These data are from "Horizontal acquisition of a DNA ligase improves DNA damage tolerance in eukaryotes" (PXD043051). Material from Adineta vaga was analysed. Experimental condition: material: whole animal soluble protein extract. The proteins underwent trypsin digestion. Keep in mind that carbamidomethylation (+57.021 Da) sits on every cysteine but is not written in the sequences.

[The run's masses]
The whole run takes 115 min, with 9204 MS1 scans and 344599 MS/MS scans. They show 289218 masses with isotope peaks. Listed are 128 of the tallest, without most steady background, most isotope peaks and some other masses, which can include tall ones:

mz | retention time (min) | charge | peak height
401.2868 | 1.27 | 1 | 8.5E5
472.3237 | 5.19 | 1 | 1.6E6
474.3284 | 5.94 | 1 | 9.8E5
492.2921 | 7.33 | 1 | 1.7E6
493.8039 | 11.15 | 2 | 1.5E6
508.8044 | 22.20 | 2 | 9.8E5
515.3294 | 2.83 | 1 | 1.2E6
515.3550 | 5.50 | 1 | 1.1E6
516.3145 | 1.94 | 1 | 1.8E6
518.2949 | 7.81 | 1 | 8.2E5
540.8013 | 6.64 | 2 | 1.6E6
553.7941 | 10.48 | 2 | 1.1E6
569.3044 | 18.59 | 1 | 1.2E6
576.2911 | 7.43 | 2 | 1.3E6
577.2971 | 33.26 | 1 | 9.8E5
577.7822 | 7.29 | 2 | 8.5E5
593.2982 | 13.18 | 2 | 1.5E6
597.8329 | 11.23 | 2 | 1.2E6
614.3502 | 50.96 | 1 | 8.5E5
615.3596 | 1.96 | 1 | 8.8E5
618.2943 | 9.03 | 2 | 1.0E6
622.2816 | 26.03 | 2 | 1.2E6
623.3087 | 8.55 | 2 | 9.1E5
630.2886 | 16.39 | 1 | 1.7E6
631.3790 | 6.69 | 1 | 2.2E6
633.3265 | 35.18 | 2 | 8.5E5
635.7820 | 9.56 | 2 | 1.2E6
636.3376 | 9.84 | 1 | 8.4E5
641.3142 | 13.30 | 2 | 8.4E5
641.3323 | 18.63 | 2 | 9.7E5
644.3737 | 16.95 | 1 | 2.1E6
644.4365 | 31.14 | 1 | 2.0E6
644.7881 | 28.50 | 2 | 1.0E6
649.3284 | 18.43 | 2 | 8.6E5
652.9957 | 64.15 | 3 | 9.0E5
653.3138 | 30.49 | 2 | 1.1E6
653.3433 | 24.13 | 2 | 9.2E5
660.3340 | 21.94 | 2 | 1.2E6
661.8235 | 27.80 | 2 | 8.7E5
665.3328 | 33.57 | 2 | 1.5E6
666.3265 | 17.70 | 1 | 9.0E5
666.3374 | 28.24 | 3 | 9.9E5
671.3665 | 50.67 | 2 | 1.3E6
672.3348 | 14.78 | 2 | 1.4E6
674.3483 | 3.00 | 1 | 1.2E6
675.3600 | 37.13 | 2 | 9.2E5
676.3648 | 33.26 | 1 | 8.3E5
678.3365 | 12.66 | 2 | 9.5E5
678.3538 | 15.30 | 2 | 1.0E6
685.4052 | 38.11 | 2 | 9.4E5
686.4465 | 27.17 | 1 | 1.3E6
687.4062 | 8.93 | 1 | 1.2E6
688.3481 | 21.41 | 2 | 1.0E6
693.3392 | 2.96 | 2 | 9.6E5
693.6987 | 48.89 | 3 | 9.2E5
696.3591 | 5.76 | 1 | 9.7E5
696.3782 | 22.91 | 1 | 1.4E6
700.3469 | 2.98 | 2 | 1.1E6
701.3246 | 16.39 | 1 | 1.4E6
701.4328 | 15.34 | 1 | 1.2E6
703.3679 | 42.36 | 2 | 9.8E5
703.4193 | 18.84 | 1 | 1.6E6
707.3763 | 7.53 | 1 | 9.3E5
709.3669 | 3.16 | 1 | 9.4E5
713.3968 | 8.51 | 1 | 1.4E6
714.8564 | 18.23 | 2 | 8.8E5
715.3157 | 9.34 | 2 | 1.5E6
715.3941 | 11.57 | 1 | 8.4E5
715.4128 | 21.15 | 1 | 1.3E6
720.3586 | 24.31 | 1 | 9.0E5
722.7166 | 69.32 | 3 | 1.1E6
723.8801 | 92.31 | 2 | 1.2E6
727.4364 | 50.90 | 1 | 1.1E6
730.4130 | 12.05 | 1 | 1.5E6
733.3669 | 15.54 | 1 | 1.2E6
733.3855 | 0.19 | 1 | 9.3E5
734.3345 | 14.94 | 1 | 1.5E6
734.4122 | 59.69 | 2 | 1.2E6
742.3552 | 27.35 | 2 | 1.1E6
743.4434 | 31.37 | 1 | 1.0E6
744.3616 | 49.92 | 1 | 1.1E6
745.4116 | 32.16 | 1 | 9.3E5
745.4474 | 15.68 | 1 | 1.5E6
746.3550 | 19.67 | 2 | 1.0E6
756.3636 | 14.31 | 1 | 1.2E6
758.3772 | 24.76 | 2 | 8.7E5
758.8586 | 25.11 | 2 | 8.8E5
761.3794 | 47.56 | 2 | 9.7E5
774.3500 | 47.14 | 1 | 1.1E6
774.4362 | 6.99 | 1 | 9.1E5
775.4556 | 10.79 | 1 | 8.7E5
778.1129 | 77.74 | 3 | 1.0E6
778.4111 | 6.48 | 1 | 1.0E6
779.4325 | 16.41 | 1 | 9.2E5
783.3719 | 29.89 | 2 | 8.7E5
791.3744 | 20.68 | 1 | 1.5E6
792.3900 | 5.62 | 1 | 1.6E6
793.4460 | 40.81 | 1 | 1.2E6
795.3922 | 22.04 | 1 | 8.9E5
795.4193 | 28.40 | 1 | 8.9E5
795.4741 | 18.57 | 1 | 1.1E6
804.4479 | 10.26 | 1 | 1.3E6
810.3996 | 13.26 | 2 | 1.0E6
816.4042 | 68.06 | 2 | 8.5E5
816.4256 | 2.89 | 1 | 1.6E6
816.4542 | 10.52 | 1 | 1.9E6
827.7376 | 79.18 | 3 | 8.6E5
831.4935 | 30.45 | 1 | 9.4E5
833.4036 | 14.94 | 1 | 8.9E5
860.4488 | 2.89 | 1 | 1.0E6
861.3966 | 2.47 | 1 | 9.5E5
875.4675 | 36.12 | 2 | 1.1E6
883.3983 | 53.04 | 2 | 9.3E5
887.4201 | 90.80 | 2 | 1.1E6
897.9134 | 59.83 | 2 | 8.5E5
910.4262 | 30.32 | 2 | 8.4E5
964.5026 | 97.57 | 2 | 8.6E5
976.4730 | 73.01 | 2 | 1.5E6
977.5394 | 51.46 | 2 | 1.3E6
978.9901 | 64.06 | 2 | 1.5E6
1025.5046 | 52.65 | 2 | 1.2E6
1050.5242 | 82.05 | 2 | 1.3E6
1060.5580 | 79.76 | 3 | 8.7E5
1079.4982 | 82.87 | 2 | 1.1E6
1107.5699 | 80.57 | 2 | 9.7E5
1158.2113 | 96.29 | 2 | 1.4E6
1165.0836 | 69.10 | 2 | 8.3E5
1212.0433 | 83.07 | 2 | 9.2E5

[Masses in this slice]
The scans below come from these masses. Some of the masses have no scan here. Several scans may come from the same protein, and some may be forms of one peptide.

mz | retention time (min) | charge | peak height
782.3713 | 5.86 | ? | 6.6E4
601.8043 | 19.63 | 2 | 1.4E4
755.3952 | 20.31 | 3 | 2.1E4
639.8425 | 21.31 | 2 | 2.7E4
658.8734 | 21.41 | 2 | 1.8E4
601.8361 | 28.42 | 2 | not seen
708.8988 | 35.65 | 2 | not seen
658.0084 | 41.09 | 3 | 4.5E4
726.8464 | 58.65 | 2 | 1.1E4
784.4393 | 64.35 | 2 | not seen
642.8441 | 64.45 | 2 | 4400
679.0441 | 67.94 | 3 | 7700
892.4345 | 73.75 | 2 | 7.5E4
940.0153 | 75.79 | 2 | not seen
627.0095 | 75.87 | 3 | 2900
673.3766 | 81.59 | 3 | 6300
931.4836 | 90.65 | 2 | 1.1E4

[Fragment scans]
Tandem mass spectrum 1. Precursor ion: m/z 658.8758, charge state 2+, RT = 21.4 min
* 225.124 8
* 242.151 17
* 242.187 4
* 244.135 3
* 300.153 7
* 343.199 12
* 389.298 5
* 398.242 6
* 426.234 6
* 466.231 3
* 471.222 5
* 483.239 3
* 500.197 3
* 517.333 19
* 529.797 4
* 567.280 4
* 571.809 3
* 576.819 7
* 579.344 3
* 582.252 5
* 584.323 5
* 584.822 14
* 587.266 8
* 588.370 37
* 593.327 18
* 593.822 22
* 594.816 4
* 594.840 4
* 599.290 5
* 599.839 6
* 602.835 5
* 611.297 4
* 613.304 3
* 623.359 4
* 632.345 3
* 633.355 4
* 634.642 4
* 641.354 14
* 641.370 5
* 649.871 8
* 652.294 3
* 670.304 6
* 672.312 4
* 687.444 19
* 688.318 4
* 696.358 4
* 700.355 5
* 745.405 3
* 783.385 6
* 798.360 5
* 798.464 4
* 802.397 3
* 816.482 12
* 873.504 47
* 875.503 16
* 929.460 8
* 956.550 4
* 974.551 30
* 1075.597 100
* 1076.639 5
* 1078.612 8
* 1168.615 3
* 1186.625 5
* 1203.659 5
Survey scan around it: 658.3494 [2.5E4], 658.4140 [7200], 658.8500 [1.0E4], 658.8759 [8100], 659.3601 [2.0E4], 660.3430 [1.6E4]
Top hit: LQTTGEVAELKK, confident
Fragment assignments: 1075.597: y10 | 873.504: y8 | 588.370: y5 | 974.551: y9 | 593.822: y11-NH3^2 | 687.444: y6 | 517.333: y4 | 593.327: y11-H2O^2 | 242.151: b2 | 816.482: y7 | 343.199: b3 | 225.124: b2-NH3 | 649.871: parent-H2O^2 | 929.460: b9 | 576.819: b11-H2O^2 | 300.153: internal-EVA | 426.234: b4-H2O | 783.385: b8-NH3 | 1186.625: y11-NH3 | 1203.659: y11 | 956.550: y9-H2O | 529.797: y10-NH3^2 | 242.187: internal-LK | 798.464: y7-H2O

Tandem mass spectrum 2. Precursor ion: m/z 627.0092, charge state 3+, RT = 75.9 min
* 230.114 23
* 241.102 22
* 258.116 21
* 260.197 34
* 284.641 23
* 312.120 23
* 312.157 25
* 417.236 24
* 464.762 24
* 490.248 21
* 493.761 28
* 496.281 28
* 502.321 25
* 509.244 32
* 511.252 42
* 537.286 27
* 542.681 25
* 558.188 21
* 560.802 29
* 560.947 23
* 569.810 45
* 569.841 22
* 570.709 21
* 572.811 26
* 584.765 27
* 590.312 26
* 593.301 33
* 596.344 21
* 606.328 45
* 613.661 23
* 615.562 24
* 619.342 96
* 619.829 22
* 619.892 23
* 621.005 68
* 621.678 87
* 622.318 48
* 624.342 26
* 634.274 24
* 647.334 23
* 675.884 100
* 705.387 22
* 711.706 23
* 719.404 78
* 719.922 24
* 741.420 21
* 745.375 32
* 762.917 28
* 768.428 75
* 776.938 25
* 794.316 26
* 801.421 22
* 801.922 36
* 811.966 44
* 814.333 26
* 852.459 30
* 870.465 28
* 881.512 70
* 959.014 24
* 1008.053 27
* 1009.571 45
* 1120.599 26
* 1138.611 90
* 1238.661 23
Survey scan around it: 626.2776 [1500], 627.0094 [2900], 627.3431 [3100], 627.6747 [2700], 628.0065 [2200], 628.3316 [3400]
Top hit: QEALSLVEQIHELELK, confident
Fragment assignments: 675.884: y11^2 | 619.342: y10^2 | 1138.611: y9 | 719.404: y12^2 | 768.428: y6 | 881.512: y7 | 621.005: parent-H2O^3 | 569.810: y9^2 | 1009.571: y8 | 511.252: b5-H2O | 801.922: b14-H2O^2 iso1 | 260.197: y2 | 852.459: b8-H2O | 560.802: y9-H2O^2 | 870.465: b8 | 496.281: y8-H2O^2 | 1120.599: y9-H2O | 624.342: b6-H2O | 502.321: y4 | 312.120: b3-NH3 | 230.114: a2 | 801.421: b14-H2O^2 | 741.420: b7

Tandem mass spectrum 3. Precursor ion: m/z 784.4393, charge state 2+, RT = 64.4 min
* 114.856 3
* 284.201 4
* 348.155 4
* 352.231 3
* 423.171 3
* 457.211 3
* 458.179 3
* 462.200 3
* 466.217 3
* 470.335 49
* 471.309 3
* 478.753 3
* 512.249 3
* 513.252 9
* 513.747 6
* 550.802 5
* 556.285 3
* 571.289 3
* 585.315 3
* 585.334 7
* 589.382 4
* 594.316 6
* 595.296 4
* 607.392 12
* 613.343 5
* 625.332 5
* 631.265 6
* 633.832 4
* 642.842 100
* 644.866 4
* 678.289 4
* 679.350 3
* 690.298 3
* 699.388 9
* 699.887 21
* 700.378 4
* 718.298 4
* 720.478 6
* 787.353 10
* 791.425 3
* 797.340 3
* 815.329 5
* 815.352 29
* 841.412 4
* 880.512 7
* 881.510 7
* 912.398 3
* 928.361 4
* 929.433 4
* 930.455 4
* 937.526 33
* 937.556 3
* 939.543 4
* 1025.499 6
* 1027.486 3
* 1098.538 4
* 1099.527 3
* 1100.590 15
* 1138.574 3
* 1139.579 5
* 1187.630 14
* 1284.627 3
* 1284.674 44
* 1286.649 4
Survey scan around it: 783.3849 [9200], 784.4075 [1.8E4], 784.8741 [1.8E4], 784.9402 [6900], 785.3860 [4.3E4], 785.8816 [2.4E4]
Top hit: GLLPSYGCLHPLLK, confident
Fragment assignments: 642.842: y11^2 | 470.335: y4 | 1284.674: y11 | 937.526: y8 | 1100.590: y9 | 1187.630: y10 | 607.392: y5 | 699.388: y12^2 | 881.510: y7 iso1 | 880.512: y7 | 720.478: y6 | 594.316: y10^2 | 550.802: y9^2 | 613.343: b6-H2O | 678.289: internal-PSYGCL | 348.155: internal-PSY | 633.832: y11-H2O^2 | 1098.538: b10 | 284.201: b3 | 585.315: y10-H2O^2

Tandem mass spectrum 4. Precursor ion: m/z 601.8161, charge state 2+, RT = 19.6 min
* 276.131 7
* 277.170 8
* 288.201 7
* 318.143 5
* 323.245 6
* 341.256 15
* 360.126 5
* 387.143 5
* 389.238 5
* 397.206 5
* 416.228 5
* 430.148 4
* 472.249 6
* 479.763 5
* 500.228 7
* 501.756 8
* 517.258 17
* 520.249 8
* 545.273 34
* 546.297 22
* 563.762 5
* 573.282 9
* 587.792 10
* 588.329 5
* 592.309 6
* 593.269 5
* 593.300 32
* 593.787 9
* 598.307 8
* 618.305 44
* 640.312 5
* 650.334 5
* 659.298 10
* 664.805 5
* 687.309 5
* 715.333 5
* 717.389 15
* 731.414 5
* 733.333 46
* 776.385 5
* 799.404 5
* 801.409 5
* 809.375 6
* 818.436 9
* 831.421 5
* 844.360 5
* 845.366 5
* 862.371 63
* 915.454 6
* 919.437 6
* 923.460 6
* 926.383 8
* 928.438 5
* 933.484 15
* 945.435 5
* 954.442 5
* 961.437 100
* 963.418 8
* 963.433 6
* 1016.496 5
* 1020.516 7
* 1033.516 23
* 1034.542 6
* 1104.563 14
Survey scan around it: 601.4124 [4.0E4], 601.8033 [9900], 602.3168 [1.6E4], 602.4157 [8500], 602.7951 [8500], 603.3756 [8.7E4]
Top hit: IKVEDTPMNR, confident
Fragment assignments: 961.437: y8 | 862.371: y7 | 733.333: y6 | 618.305: y5 | 545.273: y9^2 | 593.300: parent-NH3^2 | 517.258: y4 | 341.256: b3 | 500.228: y4-NH3 | 323.245: b3-H2O | 845.366: y7-H2O iso1 | 844.360: y7-H2O

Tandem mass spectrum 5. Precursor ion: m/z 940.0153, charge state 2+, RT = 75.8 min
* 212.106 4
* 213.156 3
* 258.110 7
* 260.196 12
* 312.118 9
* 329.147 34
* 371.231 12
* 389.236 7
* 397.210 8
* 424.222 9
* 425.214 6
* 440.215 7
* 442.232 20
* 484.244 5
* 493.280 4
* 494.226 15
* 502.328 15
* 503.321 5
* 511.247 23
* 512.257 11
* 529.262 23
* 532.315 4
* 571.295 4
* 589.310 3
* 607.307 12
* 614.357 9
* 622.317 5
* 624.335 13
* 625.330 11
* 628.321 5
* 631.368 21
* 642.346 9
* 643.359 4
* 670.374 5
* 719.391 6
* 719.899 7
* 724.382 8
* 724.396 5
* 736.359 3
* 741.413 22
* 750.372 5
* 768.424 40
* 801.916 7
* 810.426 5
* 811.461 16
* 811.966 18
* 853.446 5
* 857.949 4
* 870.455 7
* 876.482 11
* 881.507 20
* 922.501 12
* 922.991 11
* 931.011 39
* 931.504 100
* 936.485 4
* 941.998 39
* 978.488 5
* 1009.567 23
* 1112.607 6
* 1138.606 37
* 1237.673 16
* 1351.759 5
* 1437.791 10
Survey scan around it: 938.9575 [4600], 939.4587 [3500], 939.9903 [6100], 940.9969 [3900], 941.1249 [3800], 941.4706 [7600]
The same neutral mass as scan 2, in a different charge state and at about the same time. Recurring here: that scan's b8, y2, y4, y6, y7, y8, y9 and y12^2.
Top hit: QEALSLVEQIHELELK, confident
Fragment assignments: 931.504: parent-NH3^2 | 768.424: y6 | 931.011: parent-H2O^2 | 1138.606: y9 | 329.147: b3 | 1009.567: y8 | 511.247: b5-H2O | 529.262: b5 | 741.413: b7 | 631.368: y5 | 442.232: b4 | 881.507: y7 | 811.966: y14^2 iso1 | 1237.673: y10 | 811.461: y14^2 | 502.328: y4 | 624.335: b6-H2O | 260.196: y2 | 371.231: y3-H2O | 1437.791: y12 | 424.222: b4-H2O | 312.118: b3-NH3 | 642.346: b6 | 724.382: b7-NH3 | 870.455: b8 | 389.236: y3 | 719.899: y12^2 iso1 | 258.110: b2 | 719.391: y12^2 | 810.426: b14^2 | 493.280: internal-IHEL | 857.949: b15-H2O^2

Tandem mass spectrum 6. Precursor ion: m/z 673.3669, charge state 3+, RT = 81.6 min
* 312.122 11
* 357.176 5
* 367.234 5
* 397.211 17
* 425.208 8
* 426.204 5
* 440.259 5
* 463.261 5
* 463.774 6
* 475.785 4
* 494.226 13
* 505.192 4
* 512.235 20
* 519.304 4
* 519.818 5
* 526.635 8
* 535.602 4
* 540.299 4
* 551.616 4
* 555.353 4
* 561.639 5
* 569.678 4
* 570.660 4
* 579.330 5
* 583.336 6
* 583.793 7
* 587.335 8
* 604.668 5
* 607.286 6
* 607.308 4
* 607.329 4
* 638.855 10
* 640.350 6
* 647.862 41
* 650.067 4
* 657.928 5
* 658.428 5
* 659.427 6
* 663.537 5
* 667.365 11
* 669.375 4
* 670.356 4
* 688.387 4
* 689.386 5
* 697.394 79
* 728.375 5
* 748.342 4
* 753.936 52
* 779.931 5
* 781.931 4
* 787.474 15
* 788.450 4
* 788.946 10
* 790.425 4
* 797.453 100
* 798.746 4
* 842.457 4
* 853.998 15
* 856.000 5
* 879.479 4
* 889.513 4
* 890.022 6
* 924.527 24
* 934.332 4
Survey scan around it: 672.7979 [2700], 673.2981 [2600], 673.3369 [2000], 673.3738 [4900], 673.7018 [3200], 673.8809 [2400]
Top hit: [Gln->pyro-Glu]-QEALSLVEQIHELELKR, confident
Fragment assignments: 797.453: y13^2 | 697.394: y11^2 | 753.936: y12^2 | 647.862: y10^2 | 924.527: y7 | 512.235: b5 | 397.211: a4 | 787.474: y6 | 853.998: y14^2 | 494.226: b5-H2O | 312.122: b3 | 667.365: parent-H2O^3 | 788.946: y13-NH3^2 | 638.855: y10-H2O^2 | 425.208: b4 | 890.022: y15^2 iso1 | 583.336: y9^2 | 357.176: internal-VEQ | 658.428: y5 | 728.375: b13-H2O^2 | 788.450: y13-H2O^2 | 607.308: b6-H2O | 519.304: y8^2 | 688.387: y11-H2O^2 | 889.513: y15^2

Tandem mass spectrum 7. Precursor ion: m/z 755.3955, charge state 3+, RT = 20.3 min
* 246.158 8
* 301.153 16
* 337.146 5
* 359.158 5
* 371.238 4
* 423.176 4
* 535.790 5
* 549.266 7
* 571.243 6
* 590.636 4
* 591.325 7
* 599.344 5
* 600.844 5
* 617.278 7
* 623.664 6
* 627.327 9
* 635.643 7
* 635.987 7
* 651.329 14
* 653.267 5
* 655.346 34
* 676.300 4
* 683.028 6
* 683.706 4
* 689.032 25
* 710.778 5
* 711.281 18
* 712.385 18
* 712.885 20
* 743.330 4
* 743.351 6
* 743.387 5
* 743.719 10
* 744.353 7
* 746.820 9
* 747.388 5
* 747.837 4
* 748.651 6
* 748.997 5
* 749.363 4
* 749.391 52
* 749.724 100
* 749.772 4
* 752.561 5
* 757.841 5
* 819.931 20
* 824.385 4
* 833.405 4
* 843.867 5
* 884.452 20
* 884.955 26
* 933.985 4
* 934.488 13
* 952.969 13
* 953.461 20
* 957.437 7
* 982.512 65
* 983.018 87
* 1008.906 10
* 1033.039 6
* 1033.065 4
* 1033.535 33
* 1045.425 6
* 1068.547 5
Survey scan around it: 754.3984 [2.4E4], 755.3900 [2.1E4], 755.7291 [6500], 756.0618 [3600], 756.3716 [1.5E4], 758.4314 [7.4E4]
Top hit: no reliable match

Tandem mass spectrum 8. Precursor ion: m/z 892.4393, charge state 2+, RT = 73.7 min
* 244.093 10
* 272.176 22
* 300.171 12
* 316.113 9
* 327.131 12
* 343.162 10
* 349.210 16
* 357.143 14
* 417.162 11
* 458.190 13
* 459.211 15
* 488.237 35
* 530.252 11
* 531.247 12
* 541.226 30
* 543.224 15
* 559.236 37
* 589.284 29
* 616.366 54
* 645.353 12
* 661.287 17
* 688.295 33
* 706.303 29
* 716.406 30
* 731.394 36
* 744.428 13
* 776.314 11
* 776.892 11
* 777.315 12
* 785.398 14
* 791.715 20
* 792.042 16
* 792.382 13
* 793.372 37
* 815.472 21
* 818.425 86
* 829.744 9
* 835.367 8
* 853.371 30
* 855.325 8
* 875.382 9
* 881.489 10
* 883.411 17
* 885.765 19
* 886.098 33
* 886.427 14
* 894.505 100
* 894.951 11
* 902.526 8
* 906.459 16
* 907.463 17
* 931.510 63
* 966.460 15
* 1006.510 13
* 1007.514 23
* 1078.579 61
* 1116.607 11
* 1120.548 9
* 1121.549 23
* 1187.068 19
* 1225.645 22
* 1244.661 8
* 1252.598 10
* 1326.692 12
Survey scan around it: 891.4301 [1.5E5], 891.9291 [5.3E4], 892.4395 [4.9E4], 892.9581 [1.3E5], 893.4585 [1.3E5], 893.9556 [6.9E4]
Top hit: DVQDTFFLSDPAVTTK, confident
Fragment assignments: 818.425: y8 | 931.510: y9 | 1078.579: y10 | 616.366: y6 | 559.236: b5 | 731.394: y7 | 688.295: b6-H2O | 853.371: b7 | 541.226: b5-H2O | 706.303: b6 | 1225.645: y11 | 349.210: y3 | 966.460: b8 | 785.398: y14^2 | 458.190: b4 | 1326.692: y12 | 244.093: internal-QD | 343.162: b3 | 835.367: b7-H2O

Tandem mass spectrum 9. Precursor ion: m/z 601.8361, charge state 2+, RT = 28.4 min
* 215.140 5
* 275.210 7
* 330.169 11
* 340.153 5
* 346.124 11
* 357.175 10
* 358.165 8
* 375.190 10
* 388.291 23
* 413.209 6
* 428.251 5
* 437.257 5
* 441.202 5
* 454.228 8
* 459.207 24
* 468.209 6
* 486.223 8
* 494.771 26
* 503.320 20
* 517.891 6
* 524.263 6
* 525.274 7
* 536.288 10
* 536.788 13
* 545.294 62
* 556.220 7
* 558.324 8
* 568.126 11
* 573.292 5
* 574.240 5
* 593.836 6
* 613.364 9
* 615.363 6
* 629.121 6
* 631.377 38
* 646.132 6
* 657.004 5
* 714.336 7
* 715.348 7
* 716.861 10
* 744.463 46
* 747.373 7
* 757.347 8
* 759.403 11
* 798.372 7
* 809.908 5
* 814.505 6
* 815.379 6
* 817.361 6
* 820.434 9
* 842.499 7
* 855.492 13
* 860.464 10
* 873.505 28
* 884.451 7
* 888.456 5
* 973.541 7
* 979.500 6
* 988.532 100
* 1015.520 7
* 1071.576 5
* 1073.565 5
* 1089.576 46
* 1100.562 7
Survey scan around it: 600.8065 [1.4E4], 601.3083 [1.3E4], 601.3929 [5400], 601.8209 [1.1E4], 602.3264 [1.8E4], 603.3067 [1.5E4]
Top hit: LTDELQDLKK, confident
Fragment assignments: 988.532: y8 | 545.294: y9^2 | 1089.576: y9 | 744.463: y6 | 631.377: y5 | 873.505: y7 | 494.771: y8^2 | 459.207: b4 | 388.291: y3 | 503.320: y4 | 855.492: y7-H2O | 536.788: y9-NH3^2 | 346.124: internal-TDE | 330.169: b3 | 357.175: internal-LQD | 536.288: y9-H2O^2 | 613.364: y5-H2O | 486.223: internal-DELQ | 275.210: y2 | 815.379: b7 | 437.257: y7^2 | 1071.576: y9-H2O | 441.202: b4-H2O | 215.140: b2 | 428.251: y7-H2O^2

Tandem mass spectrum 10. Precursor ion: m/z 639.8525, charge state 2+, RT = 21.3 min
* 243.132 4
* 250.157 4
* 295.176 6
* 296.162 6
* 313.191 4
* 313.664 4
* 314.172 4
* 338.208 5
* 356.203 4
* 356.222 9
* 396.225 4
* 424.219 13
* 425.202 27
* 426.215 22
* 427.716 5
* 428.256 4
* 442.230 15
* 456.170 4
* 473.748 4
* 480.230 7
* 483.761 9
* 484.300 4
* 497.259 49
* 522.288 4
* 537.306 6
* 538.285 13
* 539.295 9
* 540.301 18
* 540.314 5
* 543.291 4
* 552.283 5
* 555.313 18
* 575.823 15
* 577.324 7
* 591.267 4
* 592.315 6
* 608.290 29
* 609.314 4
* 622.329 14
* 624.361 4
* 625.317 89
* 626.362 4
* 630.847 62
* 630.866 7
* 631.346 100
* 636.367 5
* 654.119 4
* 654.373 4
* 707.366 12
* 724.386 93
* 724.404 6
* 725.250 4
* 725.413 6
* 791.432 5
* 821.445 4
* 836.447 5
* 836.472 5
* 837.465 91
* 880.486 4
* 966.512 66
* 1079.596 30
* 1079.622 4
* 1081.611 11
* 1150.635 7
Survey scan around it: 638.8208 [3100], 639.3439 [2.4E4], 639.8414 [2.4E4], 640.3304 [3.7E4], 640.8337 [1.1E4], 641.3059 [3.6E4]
Top hit: QALELVQAHNR, confident
Fragment assignments: 724.386: y6 | 837.465: y7 | 625.317: y5 | 966.512: y8 | 630.847: parent-H2O^2 | 497.259: y4 | 1079.596: y9 | 608.290: y5-NH3 | 425.202: b4-NH3 | 555.313: b5 | 540.301: y9^2 | 575.823: y10^2 | 442.230: b4 | 424.219: b4-H2O | 538.285: b5-NH3 | 707.366: y6-NH3 | 483.761: y8^2 | 1150.635: y10 | 480.230: y4-NH3 | 295.176: b3-H2O | 537.306: b5-H2O | 296.162: b3-NH3 | 636.367: b6-H2O | 836.447: b8-NH3 | 313.191: b3 | 314.172: internal-ALE | 243.132: internal-LE

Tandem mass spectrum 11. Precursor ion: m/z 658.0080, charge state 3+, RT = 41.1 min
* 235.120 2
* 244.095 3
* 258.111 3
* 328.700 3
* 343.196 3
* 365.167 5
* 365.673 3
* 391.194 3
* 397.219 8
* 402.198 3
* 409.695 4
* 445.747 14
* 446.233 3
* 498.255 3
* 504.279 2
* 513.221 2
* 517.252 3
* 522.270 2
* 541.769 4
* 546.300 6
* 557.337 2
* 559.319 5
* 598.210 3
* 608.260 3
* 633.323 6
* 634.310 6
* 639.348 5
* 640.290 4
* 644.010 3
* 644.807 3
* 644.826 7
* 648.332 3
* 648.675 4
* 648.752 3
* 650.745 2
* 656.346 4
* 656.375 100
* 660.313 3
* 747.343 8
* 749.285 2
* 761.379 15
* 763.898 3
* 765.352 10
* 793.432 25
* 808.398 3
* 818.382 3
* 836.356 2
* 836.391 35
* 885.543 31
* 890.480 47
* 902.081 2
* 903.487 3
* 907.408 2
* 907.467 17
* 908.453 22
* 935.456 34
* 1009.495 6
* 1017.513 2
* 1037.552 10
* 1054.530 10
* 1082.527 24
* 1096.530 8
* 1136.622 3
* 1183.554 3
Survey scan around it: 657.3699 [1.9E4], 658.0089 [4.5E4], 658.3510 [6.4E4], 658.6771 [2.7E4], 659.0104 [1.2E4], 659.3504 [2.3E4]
Top hit: unidentified

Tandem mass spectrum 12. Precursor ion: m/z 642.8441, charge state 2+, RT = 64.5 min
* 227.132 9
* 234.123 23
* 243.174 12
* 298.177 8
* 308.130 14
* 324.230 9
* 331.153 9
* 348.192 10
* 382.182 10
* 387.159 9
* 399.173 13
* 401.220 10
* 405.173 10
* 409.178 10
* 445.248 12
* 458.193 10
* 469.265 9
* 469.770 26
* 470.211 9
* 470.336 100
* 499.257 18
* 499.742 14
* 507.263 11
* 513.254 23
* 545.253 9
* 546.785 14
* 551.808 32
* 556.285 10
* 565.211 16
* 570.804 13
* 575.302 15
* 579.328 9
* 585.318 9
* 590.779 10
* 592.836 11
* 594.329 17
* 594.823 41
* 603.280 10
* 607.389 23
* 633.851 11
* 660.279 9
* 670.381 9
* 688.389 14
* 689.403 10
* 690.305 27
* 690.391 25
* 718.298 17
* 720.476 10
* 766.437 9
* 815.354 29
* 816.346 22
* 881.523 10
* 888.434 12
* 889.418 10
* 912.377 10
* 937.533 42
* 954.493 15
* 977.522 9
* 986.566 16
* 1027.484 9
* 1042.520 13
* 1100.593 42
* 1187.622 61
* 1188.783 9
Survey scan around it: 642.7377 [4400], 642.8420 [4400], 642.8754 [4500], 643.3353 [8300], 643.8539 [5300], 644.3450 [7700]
Compared with scan 3, this peptide measures about 283.19 Da lighter. The peaks in common include that scan's y4, y5, y6, y8, y9 and y10. Moved by the same mass: scan 3's b10 to 815.354 (b7 here).
Top hit: PSYGCLHPLLK, confident
Fragment assignments: 470.336: y4 | 1187.622: y10 | 937.533: y8 | 1100.593: y9 | 815.354: b7 | 513.254: b9^2 | 607.389: y5 | 565.211: b5 | 399.173: b7-H2O^2 | 243.174: y2-NH3 | 720.476: y6 | 405.173: b4 | 585.318: y10-H2O^2 | 660.279: b6-H2O | 387.159: b4-H2O | 469.265: y8^2 | 324.230: internal-PLL

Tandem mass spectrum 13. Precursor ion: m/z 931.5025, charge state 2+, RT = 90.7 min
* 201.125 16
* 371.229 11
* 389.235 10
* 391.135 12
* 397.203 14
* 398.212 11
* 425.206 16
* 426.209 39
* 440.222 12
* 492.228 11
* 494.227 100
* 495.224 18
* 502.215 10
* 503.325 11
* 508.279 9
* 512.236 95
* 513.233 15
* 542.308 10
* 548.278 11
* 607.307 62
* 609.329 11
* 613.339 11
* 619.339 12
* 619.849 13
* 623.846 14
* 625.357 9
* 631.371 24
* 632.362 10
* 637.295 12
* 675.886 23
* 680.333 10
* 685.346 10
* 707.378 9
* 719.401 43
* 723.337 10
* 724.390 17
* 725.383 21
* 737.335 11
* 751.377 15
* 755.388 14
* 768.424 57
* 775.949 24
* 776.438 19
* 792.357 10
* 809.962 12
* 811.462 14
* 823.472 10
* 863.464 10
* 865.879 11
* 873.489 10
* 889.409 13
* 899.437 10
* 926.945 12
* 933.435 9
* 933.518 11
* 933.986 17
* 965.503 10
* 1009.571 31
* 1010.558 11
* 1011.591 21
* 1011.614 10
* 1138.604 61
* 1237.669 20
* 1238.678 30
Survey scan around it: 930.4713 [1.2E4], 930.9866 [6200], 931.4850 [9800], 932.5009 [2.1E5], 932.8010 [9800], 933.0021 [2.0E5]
Relative to scan 2, the neutral mass is about 17.02 Da lighter. Recurring here: that scan's y6, y8, y9, y10^2, y11^2 and y12^2. Shifted by that mass: that scan's b7 to 724.390.
Top hit: [Gln->pyro-Glu]-QEALSLVEQIHELELK, confident
Fragment assignments: 494.227: b5-H2O | 512.236: b5 | 607.307: b6-H2O | 1138.604: y9 | 768.424: y6 | 719.401: y12^2 | 1009.571: y8 | 1238.678: y10 iso1 | 775.949: y13^2 | 631.371: y5 | 675.886: y11^2 | 1237.669: y10 | 724.390: b7 | 201.125: internal-LS | 425.206: b4 | 811.462: y14^2 | 619.339: y10^2 | 371.229: y3-H2O | 389.235: y3

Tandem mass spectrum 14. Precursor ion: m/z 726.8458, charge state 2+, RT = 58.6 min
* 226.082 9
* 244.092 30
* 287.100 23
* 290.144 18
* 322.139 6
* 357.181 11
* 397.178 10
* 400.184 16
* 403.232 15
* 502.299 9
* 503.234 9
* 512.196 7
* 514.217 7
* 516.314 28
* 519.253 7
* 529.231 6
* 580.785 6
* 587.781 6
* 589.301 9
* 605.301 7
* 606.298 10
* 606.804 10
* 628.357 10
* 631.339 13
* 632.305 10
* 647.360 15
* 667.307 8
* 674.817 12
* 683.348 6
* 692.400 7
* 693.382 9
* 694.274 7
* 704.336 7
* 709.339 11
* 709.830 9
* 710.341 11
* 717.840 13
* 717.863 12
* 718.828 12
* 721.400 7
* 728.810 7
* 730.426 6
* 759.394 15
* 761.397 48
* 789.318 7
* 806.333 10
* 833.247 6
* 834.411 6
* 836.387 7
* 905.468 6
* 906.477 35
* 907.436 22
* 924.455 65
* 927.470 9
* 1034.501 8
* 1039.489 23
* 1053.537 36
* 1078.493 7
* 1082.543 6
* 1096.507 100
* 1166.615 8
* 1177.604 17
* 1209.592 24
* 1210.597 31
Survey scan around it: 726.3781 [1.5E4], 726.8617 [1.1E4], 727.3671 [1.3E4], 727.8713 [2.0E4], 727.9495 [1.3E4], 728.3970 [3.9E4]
Top hit: NELGDYNMIIDR, confident
Fragment assignments: 1096.507: y9 | 924.455: y7 | 761.397: y6 | 1210.597: y10 iso1 | 244.092: b2 | 516.314: y4 | 1209.592: y10 | 1039.489: y8 | 907.436: y7-NH3 | 290.144: y2 | 403.232: y3 | 647.360: y5 | 717.840: parent-H2O^2 | 357.181: b3 | 806.333: b7 | 397.178: b4-NH3 | 226.082: b2-H2O | 789.318: b7-NH3 | 605.301: y10^2 | 1078.493: y9-H2O | 512.196: b5-NH3 | 529.231: b5

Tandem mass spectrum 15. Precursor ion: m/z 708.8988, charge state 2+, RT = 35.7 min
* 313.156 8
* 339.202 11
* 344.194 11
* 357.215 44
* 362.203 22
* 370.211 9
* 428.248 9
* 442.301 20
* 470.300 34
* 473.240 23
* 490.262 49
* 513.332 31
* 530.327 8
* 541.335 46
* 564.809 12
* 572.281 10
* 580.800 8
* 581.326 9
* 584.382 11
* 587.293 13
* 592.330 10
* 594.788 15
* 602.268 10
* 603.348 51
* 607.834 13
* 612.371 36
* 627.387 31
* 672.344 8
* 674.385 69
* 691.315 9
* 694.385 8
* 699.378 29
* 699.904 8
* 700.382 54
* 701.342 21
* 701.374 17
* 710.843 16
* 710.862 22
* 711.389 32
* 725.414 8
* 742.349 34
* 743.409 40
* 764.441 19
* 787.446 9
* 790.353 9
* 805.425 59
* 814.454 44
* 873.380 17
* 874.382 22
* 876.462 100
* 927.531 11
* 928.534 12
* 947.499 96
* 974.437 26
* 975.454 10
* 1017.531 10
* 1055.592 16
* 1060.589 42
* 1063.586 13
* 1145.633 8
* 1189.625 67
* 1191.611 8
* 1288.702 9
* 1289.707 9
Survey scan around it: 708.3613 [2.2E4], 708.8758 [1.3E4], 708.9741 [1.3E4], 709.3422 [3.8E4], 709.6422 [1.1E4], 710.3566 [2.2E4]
Top hit: KVEIAAMALQQSK, confident
Fragment assignments: 876.462: y8 | 947.499: y9 | 674.385: y6 | 1189.625: y11 | 805.425: y7 | 700.382: parent-NH3^2 | 603.348: y5 | 490.262: y4 | 541.335: b5 | 357.215: b3 | 814.454: b8 | 1060.589: y10 | 743.409: b7 | 612.371: b6 | 470.300: b4 | 473.240: y4-NH3 | 362.203: y3 | 442.301: a4 | 1055.592: b10 | 928.534: b9 iso1 | 927.531: b9 | 344.194: y3-H2O | 339.202: b3-H2O | 592.330: b11^2 | 370.211: internal-LQQ | 1289.707: y12 iso1 | 1288.702: y12

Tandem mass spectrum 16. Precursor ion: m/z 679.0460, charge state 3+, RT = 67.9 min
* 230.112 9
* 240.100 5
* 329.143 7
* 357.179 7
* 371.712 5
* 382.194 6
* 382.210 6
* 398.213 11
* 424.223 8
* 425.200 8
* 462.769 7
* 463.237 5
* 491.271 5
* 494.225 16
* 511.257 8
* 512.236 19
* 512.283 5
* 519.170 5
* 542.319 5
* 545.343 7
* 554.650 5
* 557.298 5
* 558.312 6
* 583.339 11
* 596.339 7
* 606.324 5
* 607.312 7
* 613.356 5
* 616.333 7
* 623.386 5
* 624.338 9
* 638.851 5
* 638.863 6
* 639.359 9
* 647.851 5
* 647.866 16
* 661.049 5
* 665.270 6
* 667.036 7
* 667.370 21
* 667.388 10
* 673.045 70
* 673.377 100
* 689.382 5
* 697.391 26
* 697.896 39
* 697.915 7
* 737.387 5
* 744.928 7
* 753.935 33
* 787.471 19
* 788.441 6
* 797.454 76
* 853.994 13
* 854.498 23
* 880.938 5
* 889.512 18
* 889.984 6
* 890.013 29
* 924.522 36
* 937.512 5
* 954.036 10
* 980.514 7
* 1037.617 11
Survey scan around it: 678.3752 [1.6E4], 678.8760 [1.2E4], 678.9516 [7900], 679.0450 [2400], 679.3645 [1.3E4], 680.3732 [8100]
Relative to scan 6, this peptide measures about 17.04 Da heavier. Recurring here: that scan's y7, y9^2, y10^2, y11^2, y12^2, y13^2, y14^2 and y15^2.
Top hit: QEALSLVEQIHELELKR, confident
Fragment assignments: 673.377: parent-NH3^3 | 797.454: y13^2 | 673.045: parent-H2O^3 | 697.896: y11^2 iso1 | 924.522: y7 | 753.935: y12^2 | 890.013: y15^2 iso1 | 697.391: y11^2 | 854.498: y14^2 iso1 | 512.236: b5-NH3 | 787.471: y6 | 889.512: y15^2 | 647.866: y10^2 | 853.994: y14^2 | 583.339: y9^2 | 1037.617: y8 | 954.036: y16^2 | 624.338: b6-H2O | 230.112: a2 | 425.200: b4-NH3 | 511.257: b5-H2O | 424.223: b4-H2O | 545.343: y4 | 980.514: b9-H2O | 357.179: internal-VEQ | 329.143: b3 | 744.928: y12-H2O^2 | 462.769: y7^2 | 788.441: y13-H2O^2 | 240.100: b2-H2O | 737.387: b13-NH3^2 | 638.851: y10-H2O^2

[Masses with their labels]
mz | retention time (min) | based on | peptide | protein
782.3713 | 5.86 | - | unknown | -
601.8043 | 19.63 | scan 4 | IKVEDTPMNR | Intraflagellar transport protein 74-like protein (A0A813RS61)
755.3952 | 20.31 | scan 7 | unknown | -
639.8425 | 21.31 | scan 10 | QALELVQAHNR | Intraflagellar transport protein 74-like protein (A0A813RS61)
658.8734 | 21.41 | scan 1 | LQTTGEVAELKK | Intraflagellar transport protein 74-like protein (A0A813RS61)
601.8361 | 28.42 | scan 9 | LTDELQDLKK | Intraflagellar transport protein 74-like protein (A0A813RS61)
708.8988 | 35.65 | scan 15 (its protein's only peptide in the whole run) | KVEIAAMALQQSK | Cilia- and flagella-associated protein 263 (A0A814HZD1) (rests on one peptide)
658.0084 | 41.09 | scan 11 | unknown | -
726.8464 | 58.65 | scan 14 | NELGDYNMIIDR | Intraflagellar transport protein 74-like protein (A0A813RS61)
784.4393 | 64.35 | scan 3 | GLLPSYGCLHPLLK | phenylalanine--tRNA ligase (A0A814YI03)
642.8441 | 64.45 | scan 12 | PSYGCLHPLLK | phenylalanine--tRNA ligase (A0A814YI03)
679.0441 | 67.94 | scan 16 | QEALSLVEQIHELELKR | Intraflagellar transport protein 74-like protein (A0A813RS61)
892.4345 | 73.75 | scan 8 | DVQDTFFLSDPAVTTK | phenylalanine--tRNA ligase (A0A814YI03)
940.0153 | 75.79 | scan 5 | QEALSLVEQIHELELK | Intraflagellar transport protein 74-like protein (A0A813RS61)
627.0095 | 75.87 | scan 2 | QEALSLVEQIHELELK | Intraflagellar transport protein 74-like protein (A0A813RS61)
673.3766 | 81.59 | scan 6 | [Gln->pyro-Glu]-QEALSLVEQIHELELKR | Intraflagellar transport protein 74-like protein (A0A813RS61)
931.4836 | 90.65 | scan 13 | [Gln->pyro-Glu]-QEALSLVEQIHELELK | Intraflagellar transport protein 74-like protein (A0A813RS61)

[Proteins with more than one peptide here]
- Scans 1, 2, 4, 5, 6, 9, 10, 13, 14 and 16: 7 peptides of Intraflagellar transport protein 74-like protein (EDS130_LOCUS4037, A0A813RS61, Adineta ricciae). These scans cover residues 50-59, 133-156, 257-273, 456-465 and 571-581 of its 593 residues.
- Scans 3, 8 and 12: 3 peptides of phenylalanine--tRNA ligase (EDS130_LOCUS26912, A0A814YI03, Adineta ricciae). These scans cover residues 229-242 and 285-300 of its 515 residues.